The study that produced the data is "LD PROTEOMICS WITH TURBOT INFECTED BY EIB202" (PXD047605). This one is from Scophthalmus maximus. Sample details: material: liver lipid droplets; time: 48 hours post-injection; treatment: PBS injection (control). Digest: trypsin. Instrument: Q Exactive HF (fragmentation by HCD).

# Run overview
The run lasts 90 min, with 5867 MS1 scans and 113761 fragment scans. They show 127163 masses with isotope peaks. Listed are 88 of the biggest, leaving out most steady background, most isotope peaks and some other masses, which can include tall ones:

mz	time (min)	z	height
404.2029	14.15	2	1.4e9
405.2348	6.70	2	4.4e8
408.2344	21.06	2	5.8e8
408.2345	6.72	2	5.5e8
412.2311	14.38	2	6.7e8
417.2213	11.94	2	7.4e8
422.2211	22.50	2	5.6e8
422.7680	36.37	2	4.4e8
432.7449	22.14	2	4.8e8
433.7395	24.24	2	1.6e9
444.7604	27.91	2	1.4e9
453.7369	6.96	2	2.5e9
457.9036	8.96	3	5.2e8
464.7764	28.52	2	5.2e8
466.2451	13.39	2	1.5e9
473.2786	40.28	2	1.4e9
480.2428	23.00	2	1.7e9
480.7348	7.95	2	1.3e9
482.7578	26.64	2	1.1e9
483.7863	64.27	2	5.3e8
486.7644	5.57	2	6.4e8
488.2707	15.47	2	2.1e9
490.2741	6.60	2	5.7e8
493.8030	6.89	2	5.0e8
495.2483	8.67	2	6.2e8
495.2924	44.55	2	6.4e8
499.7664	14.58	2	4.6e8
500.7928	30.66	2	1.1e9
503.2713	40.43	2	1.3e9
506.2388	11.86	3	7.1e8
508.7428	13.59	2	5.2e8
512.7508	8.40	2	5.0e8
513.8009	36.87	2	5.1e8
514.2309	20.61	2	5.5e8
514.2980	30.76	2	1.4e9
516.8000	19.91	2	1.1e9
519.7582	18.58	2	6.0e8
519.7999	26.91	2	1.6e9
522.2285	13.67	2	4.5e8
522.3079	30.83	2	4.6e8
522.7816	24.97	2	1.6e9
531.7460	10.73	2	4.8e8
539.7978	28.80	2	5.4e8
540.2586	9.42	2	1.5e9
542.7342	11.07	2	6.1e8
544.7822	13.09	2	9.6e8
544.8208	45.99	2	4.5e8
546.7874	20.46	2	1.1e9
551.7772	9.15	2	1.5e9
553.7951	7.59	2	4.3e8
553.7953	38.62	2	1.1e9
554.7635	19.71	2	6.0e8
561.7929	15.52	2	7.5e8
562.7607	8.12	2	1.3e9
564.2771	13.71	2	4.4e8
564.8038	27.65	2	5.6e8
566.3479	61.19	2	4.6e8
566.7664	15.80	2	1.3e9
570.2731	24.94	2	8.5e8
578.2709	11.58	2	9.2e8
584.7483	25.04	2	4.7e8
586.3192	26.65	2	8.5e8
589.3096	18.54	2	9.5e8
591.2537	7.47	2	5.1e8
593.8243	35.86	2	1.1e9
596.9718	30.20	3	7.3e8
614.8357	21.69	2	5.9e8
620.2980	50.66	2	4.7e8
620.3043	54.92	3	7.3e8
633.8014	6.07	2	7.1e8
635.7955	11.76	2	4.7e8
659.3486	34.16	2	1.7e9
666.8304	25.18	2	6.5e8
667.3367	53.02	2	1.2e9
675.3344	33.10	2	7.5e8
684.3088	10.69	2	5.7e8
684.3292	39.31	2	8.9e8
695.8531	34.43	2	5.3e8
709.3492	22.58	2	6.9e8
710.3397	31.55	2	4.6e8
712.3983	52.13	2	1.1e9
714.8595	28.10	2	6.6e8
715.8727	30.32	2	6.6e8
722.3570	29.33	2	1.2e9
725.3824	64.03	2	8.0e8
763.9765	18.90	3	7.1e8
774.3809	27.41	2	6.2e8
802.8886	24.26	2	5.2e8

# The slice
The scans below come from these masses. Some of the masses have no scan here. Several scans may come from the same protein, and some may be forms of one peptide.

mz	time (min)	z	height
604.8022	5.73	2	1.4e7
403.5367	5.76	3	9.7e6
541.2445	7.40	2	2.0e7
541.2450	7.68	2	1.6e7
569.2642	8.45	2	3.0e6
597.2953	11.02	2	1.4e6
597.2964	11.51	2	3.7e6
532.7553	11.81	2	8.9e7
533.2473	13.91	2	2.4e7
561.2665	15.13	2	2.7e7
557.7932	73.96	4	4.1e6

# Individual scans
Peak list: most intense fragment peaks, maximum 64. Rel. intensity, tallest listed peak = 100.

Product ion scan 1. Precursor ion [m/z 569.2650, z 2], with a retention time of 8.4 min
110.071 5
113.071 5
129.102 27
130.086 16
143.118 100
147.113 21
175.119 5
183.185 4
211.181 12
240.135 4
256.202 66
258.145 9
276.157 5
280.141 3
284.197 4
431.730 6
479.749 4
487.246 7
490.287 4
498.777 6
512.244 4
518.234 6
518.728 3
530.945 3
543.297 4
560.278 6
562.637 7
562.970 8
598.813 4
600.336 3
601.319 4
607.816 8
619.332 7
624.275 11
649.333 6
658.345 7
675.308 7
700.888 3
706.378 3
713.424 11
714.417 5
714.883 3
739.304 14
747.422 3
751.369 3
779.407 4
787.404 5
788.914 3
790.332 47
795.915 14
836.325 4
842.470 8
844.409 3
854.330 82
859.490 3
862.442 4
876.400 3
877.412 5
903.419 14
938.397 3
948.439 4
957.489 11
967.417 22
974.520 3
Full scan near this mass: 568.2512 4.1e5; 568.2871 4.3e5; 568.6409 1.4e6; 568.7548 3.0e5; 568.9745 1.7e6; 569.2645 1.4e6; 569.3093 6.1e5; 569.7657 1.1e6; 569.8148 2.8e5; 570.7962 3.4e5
Ion assignments:
* 175.119 = y(1)+ +R
* 624.275 = y(5)+
* 739.304 = y(6)+ +D
* 854.330 = y(7)+ +D
* 967.417 = y(8)+ +I
* 284.197 = b(2)+ +[Carbamidomethyl]-LI
* 560.278 = y(5)-CH4SO+
* 675.308 = y(6)-CH4SO+
* 790.332 = y(7)-CH4SO+
* 836.325 = y(7)-H2O+
* 903.419 = y(8)-CH4SO+
* 143.118 = a(1)+
* 256.202 = a(2)+
Top candidate: [Carbamidomethyl]-LIDDTNM[Oxidation]SR, probability 80%

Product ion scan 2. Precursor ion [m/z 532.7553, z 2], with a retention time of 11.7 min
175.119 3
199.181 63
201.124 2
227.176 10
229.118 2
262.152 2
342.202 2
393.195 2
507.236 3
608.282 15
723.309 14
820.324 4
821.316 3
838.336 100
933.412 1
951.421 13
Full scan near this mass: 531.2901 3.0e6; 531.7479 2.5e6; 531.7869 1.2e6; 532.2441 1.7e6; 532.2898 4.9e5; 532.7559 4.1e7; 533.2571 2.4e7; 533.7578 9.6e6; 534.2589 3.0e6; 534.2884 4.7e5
Ion assignments:
* 175.119 = y(1)+ +R
* 262.152 = y(2)+ +S
* 393.195 = y(3)+ +M
* 507.236 = y(4)+ +N
* 608.282 = y(5)+ +T
* 723.309 = y(6)+ +D
* 838.336 = y(7)+ +D
* 951.421 = y(8)+ +I
* 227.176 = b(2)+ +LI
* 342.202 = b(3)+ +D
* 820.324 = y(7)-H2O+
* 821.316 = y(7)-NH3+
* 933.412 = y(8)-H2O+
* 199.181 = a(2)+
* 201.124 = internal ID-CO
* 229.118 = internal ID
Top candidate: LIDDTNMSR, probability 99%

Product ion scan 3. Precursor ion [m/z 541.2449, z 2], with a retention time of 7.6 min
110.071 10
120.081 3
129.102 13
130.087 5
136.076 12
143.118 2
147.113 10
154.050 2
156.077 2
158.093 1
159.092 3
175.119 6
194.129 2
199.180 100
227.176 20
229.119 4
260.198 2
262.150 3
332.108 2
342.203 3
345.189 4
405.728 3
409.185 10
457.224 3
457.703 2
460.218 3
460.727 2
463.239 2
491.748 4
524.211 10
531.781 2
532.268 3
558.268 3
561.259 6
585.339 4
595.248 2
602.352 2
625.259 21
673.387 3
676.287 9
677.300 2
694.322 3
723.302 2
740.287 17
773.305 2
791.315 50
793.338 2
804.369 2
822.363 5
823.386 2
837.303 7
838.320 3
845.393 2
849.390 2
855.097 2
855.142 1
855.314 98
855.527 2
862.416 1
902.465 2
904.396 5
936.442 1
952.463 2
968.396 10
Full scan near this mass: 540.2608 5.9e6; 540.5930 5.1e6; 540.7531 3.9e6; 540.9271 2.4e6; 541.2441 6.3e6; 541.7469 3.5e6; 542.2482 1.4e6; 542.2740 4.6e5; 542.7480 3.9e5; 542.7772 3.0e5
Against scan 2, this peptide measures about 16.98 Da heavier. Shared peaks include that scan's b(2)+, b(3)+, y(1)+ and y(2)+. Shifted by that mass: that scan's y(4)+ to 524.211, y(5)+ to 625.259, y(6)+ to 740.287, y(7)+ to 855.314, y(8)+ to 968.396.
Ion assignments:
* 175.119 = y(1)+ +R
* 262.150 = y(2)+ +S
* 409.185 = y(3)+ +M[Oxidation]
* 524.211 = y(4)+ +N[Deamidated]
* 625.259 = y(5)+ +T
* 740.287 = y(6)+ +D
* 855.314 = y(7)+ +D
* 968.396 = y(8)+ +I
* 227.176 = b(2)+ +LI
* 342.203 = b(3)+ +D
* 457.224 = b(4)+ +D
* 158.093 = y(1)-NH3+
* 345.189 = y(3)-CH4SO+
* 561.259 = y(5)-CH4SO+
* 676.287 = y(6)-CH4SO+
* 791.315 = y(7)-CH4SO+
* 837.303 = y(7)-H2O+
* 904.396 = y(8)-CH4SO+
* 199.180 = a(2)+
* 229.119 = internal ID
* 332.108 = internal DDT
Top candidate: LIDDTN[Deamidated]M[Oxidation]SR, probability 99%

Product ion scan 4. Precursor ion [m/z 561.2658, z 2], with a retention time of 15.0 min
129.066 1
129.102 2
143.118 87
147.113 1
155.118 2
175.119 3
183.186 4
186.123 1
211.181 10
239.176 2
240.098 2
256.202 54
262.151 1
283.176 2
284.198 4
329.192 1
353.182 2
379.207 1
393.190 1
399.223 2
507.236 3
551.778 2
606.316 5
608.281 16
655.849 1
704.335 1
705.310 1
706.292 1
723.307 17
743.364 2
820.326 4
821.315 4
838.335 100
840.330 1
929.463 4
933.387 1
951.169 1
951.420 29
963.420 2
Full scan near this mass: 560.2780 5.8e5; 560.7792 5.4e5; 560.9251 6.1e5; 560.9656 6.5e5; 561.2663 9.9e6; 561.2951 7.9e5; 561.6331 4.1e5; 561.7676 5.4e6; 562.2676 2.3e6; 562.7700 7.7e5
Against scan 2, the neutral mass is about 57.02 Da heavier. Shared peaks include scan 2's y(1)+, y(2)+, y(3)+, y(4)+, y(5)+, y(6)+, y(7)+ and y(8)+. Shifted by that mass: that scan's b(2)+ to 284.198, b(3)+ to 399.223.
Ion assignments:
* 175.119 = y(1)+ +R
* 262.151 = y(2)+ +S
* 393.190 = y(3)+ +M
* 507.236 = y(4)+ +N
* 608.281 = y(5)+ +T
* 723.307 = y(6)+ +D
* 838.335 = y(7)+ +D
* 951.420 = y(8)+ +I
* 284.198 = b(2)+ +[Carbamidomethyl]-LI
* 399.223 = b(3)+ +D
* 820.326 = y(7)-H2O+
* 821.315 = y(7)-NH3+
* 143.118 = a(1)+
* 256.202 = a(2)+
Top candidate: [Carbamidomethyl]-LIDDTNMSR, probability 85%

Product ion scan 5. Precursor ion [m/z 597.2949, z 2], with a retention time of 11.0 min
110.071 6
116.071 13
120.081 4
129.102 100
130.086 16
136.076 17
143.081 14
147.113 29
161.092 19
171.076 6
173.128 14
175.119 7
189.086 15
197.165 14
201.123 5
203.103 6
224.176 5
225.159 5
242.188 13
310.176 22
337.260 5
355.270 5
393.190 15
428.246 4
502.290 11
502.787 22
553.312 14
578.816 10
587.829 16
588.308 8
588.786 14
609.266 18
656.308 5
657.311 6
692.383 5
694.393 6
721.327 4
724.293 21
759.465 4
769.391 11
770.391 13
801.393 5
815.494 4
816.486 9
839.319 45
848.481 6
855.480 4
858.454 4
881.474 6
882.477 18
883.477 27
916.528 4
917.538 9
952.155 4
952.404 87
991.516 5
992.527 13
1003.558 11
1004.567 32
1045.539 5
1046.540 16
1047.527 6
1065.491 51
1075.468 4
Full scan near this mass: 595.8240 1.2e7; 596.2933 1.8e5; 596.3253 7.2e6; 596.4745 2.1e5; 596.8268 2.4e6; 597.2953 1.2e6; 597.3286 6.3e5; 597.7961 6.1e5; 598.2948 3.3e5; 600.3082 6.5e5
Ion assignments:
* 175.119 = y(1)+ +R
* 393.190 = y(3)+ +MS
* 609.266 = y(5)+ +TN[Deamidated]
* 724.293 = y(6)+ +D
* 839.319 = y(7)+ +D
* 952.404 = y(8)+ +I
* 1065.491 = y(9)+ +L
* 242.188 = b(2)+ +KL
* 355.270 = b(3)+ +I
* 801.393 = b(7)+
* 224.176 = b(2)-H2O+
* 225.159 = b(2)-NH3+
* 337.260 = b(3)-H2O+
* 588.786 = precursor-NH3++
Top candidate: KLIDDTN[Deamidated]MSR, probability 98%

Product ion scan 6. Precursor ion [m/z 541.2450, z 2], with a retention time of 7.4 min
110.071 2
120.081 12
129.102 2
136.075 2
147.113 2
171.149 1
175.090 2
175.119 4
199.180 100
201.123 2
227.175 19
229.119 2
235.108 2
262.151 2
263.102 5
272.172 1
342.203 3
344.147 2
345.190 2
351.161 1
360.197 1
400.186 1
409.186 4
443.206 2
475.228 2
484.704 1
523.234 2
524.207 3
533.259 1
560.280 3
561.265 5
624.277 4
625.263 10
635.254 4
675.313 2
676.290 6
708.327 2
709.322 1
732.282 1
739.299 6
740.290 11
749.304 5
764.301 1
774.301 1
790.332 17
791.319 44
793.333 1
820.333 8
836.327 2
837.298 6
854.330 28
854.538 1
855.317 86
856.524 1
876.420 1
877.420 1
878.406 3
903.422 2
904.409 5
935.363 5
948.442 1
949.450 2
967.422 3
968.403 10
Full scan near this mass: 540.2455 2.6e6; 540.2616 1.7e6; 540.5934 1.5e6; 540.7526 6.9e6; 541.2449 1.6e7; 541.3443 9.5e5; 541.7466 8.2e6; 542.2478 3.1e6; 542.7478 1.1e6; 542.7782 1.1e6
Same precursor as scan 3 and at about the same time. Shared peaks include that scan's b(3)+, y(1)+, y(2)+, y(3)+, y(5)+, y(6)+, y(7)+ and y(8)+.
Ion assignments:
* 175.119 = y(1)+ +R
* 262.151 = y(2)+ +S
* 409.186 = y(3)+ +M[Oxidation]
* 625.263 = y(5)+ +TN[Deamidated]
* 740.290 = y(6)+ +D
* 855.317 = y(7)+ +D
* 968.403 = y(8)+ +I
* 484.704 = y(8)++
* 227.175 = b(2)+ +LI
* 342.203 = b(3)+ +D
* 820.333 = b(7)+
* 345.190 = y(3)-CH4SO+
* 561.265 = y(5)-CH4SO+
* 676.290 = y(6)-CH4SO+
* 791.319 = y(7)-CH4SO+
* 837.298 = y(7)-H2O+
* 199.180 = a(2)+
* 201.123 = internal ID-CO
* 229.119 = internal ID
* 344.147 = internal IDD
Top candidate: LIDDTN[Deamidated]M[Oxidation]SR, probability 95%

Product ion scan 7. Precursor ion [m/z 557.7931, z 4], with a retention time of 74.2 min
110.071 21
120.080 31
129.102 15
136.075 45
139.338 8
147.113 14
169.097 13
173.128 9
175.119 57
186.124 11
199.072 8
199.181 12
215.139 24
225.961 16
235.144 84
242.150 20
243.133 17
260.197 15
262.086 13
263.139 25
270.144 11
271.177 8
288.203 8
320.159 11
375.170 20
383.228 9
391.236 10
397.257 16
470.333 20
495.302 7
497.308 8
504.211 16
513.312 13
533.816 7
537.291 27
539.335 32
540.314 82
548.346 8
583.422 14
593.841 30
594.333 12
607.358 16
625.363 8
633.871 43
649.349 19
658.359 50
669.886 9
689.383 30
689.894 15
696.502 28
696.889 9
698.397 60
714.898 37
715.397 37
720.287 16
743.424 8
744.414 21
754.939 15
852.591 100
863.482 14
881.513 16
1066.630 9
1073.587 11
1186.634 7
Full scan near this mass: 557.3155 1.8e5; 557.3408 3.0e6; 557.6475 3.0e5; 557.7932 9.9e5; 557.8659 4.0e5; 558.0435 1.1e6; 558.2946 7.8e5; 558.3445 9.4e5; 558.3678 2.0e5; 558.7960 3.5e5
Ion assignments:
* 147.113 = y(1)+ +K
* 260.197 = y(2)+ +L
* 397.257 = y(3)+ +H
* 881.513 = y(7)+
* 1066.630 = y(8)+ +K[Carbamidomethyl]
* 533.816 = y(8)++
* 633.871 = y(10)++ +SL
* 698.397 = y(11)++ +E
* 754.939 = y(12)++ +I
* 262.086 = b(2)+ +M[Oxidation]N
* 375.170 = b(3)+ +L
* 504.211 = b(4)+ +E
* 720.287 = b(6)+ +SE
* 129.102 = y(1)-H2O+
* 625.363 = y(10)-NH3++
* 110.071 = H immonium
Top candidate: M[Oxidation]NLESEIESLK[Carbamidomethyl]EELIHLK, probability 70%

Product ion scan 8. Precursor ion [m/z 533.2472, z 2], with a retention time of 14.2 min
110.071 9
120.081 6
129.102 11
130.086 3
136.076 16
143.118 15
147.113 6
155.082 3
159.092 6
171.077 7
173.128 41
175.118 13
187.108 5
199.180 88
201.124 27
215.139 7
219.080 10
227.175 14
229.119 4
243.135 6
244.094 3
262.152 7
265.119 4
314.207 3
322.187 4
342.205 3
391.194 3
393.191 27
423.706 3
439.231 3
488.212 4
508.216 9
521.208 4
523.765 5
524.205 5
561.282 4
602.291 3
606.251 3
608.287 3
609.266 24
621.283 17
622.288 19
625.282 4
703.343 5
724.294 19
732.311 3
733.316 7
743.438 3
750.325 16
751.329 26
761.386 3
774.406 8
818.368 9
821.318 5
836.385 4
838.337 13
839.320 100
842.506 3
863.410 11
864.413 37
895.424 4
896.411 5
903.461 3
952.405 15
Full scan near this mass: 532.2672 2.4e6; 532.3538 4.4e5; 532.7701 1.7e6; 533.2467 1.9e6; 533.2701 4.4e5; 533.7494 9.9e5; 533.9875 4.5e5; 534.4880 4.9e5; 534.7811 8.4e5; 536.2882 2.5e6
Relative to scan 2, the neutral mass is about 0.98 Da heavier. The peaks in common include scan 2's b(2)+, b(3)+, y(1)+, y(2)+ and y(3)+. Moved by the same mass: that scan's y(4)+ to 508.216, y(5)+ to 609.266, y(6)+ to 724.294, y(7)+ to 839.320, y(8)+ to 952.405.
Ion assignments:
* 175.118 = y(1)+ +R
* 262.152 = y(2)+ +S
* 393.191 = y(3)+ +M
* 508.216 = y(4)+ +N[Deamidated]
* 609.266 = y(5)+ +T
* 724.294 = y(6)+ +D
* 839.320 = y(7)+ +D
* 952.405 = y(8)+ +I
* 227.175 = b(2)+ +LI
* 342.205 = b(3)+ +D
* 821.318 = y(7)-H2O+
* 199.180 = a(2)+
* 314.207 = a(3)+
* 201.124 = internal ID-CO
* 219.080 = internal MS
* 229.119 = internal ID
Top candidate: LIDDTN[Deamidated]MSR, probability 99%

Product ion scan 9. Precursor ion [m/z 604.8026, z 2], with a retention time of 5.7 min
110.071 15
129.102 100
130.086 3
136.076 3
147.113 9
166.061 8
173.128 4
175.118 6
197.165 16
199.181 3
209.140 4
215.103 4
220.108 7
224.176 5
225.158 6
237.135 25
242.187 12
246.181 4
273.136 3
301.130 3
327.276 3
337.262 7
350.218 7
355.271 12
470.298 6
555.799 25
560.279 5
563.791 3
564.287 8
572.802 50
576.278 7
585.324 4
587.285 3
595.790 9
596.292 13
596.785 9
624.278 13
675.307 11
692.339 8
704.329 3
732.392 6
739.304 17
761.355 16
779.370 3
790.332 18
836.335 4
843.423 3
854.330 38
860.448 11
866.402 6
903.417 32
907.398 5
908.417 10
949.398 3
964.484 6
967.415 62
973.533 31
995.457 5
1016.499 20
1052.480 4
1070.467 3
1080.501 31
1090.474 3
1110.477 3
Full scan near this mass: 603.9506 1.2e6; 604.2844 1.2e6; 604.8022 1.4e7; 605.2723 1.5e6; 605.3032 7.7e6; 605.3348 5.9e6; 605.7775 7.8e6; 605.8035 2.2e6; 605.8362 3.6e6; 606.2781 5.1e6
Against scan 5, this peptide measures about 15.02 Da heavier. Recurring here: that scan's b(2)+, b(3)+ and y(1)+. Moved by the same mass: that scan's y(5)+ to 624.278, y(6)+ to 739.304, y(7)+ to 854.330, y(8)+ to 967.415, y(9)+ to 1080.501.
Ion assignments:
* 175.118 = y(1)+ +R
* 624.278 = y(5)+
* 739.304 = y(6)+ +D
* 854.330 = y(7)+ +D
* 967.415 = y(8)+ +I
* 1080.501 = y(9)+ +L
* 242.187 = b(2)+ +KL
* 355.271 = b(3)+ +I
* 470.298 = b(4)+ +D
* 585.324 = b(5)+ +D
* 560.279 = y(5)-CH4SO+
* 675.307 = y(6)-CH4SO+
* 790.332 = y(7)-CH4SO+
* 903.417 = y(8)-CH4SO+
* 949.398 = y(8)-H2O+
* 1016.499 = y(9)-CH4SO+
* 224.176 = b(2)-H2O+
* 225.158 = b(2)-NH3+
* 337.262 = b(3)-H2O+
* 327.276 = a(3)+
* 572.802 = precursor-CH4SO++
* 595.790 = precursor-H2O++
* 596.292 = precursor-NH3++
Top candidate: KLIDDTNM[Oxidation]SR, probability 99%
Probably mixed in: VHLQTQQEVK/2 at m/z 605.33, with y(1)+ 147.113, b(2)+ 237.135, y(2)+ 246.181, b(3)+ 350.218, y(6)+ 732.392, y(7)+ 860.448, b(8)+ 964.484, y(8)+ 973.533

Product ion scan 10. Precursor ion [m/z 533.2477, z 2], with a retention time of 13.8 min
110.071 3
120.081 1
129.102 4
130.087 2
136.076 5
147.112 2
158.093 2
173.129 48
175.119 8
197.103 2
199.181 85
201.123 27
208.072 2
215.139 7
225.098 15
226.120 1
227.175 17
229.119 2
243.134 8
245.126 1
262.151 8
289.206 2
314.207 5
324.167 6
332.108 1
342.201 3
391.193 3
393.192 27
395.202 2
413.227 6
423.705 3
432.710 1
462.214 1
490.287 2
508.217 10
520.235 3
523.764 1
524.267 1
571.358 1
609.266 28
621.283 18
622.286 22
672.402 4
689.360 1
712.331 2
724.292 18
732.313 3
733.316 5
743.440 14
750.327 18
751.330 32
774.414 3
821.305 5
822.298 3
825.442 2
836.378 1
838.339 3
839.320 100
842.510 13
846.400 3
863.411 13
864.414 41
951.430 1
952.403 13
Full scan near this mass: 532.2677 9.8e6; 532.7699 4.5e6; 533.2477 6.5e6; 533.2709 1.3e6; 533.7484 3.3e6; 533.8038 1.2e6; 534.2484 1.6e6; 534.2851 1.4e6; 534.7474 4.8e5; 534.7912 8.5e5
Same precursor as scan 8 and at about the same time. Recurring here: that scan's y(1)+, y(2)+, y(3)+, y(4)+, y(5)+, y(6)+, y(7)+ and y(8)+.
Ion assignments:
* 175.119 = y(1)+ +R
* 262.151 = y(2)+ +S
* 393.192 = y(3)+ +M
* 508.217 = y(4)+ +N[Deamidated]
* 609.266 = y(5)+ +T
* 724.292 = y(6)+ +D
* 839.320 = y(7)+ +D
* 952.403 = y(8)+ +I
* 227.175 = b(2)+ +LI
* 342.201 = b(3)+ +D
* 158.093 = y(1)-NH3+
* 245.126 = y(2)-NH3+
* 821.305 = y(7)-H2O+
* 822.298 = y(7)-NH3+
* 199.181 = a(2)+
* 314.207 = a(3)+
* 201.123 = internal ID-CO
* 229.119 = internal ID
* 332.108 = internal DDT
Top candidate: LIDDTN[Deamidated]MSR, probability 99%

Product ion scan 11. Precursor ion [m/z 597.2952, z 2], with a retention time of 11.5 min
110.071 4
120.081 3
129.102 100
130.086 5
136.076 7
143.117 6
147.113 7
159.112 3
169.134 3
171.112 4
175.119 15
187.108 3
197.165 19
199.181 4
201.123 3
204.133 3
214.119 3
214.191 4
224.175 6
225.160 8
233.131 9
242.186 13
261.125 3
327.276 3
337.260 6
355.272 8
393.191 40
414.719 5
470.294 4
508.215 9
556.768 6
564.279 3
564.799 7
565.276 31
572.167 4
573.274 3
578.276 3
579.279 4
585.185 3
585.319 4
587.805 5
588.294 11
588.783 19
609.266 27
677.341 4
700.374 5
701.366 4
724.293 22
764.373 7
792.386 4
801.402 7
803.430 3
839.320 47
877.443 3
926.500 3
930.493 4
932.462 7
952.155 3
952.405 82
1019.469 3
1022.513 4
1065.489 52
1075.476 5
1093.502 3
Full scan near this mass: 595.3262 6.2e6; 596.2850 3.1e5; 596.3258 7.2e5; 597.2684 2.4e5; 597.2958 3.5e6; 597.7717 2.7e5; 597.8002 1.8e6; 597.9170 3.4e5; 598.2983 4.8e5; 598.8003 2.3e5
Same precursor as scan 5 and at about the same time. Shared peaks include scan 5's b(7)+, y(1)+, y(3)+, y(5)+, y(6)+, y(7)+, y(8)+ and y(9)+.
Ion assignments:
* 175.119 = y(1)+ +R
* 393.191 = y(3)+ +MS
* 508.215 = y(4)+ +N[Deamidated]
* 609.266 = y(5)+ +T
* 724.293 = y(6)+ +D
* 839.320 = y(7)+ +D
* 952.405 = y(8)+ +I
* 1065.489 = y(9)+ +L
* 242.186 = b(2)+ +KL
* 355.272 = b(3)+ +I
* 470.294 = b(4)+ +D
* 585.319 = b(5)+ +D
* 801.402 = b(7)+ +TN[Deamidated]
* 1019.469 = b(9)+ +MS
* 224.175 = b(2)-H2O+
* 225.160 = b(2)-NH3+
* 337.260 = b(3)-H2O+
* 214.191 = a(2)+
* 327.276 = a(3)+
* 588.294 = precursor-H2O++
* 588.783 = precursor-NH3++
Top candidate: KLIDDTN[Deamidated]MSR, probability 99%

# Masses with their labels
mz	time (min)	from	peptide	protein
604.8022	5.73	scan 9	KLIDDTNM[Oxidation]SR	Putative keratin type I cytoskeletal 18-like isoform 2 (A0A2U9C280)
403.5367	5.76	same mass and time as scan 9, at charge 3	KLIDDTNM[Oxidation]SR	Putative keratin type I cytoskeletal 18-like isoform 2 (A0A2U9C280)
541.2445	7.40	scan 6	LIDDTN[Deamidated]M[Oxidation]SR	Putative keratin type I cytoskeletal 18-like isoform 2 (A0A2U9C280)
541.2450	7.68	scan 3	LIDDTN[Deamidated]M[Oxidation]SR	Putative keratin type I cytoskeletal 18-like isoform 2 (A0A2U9C280)
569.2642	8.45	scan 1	[Carbamidomethyl]-LIDDTNM[Oxidation]SR (uncertain)	Putative keratin type I cytoskeletal 18-like isoform 2 (A0A2U9C280), if the peptide is right
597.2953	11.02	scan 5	KLIDDTN[Deamidated]MSR	Putative keratin type I cytoskeletal 18-like isoform 2 (A0A2U9C280)
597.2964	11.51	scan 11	KLIDDTN[Deamidated]MSR	Putative keratin type I cytoskeletal 18-like isoform 2 (A0A2U9C280)
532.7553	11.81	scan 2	LIDDTNMSR	Putative keratin type I cytoskeletal 18-like isoform 2 (A0A2U9C280)
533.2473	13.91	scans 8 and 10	LIDDTN[Deamidated]MSR	Putative keratin type I cytoskeletal 18-like isoform 2 (A0A2U9C280)
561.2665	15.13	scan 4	[Carbamidomethyl]-LIDDTNMSR	Putative keratin type I cytoskeletal 18-like isoform 2 (A0A2U9C280)
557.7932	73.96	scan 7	M[Oxidation]NLESEIESLK[Carbamidomethyl]EELIHLK (uncertain)	Putative keratin type I cytoskeletal 18-like isoform 2 (A0A2U9C280), if the peptide is right

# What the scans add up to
- Scans 2, 3, 4, 5, 6, 8, 9, 10 and 11: 2 peptides of Putative keratin type I cytoskeletal 18-like isoform 2 (SMAX5B_002699, A0A2U9C280). These scans cover residues 195-204 of its 435 residues. Scans 1 and 7 may belong here too.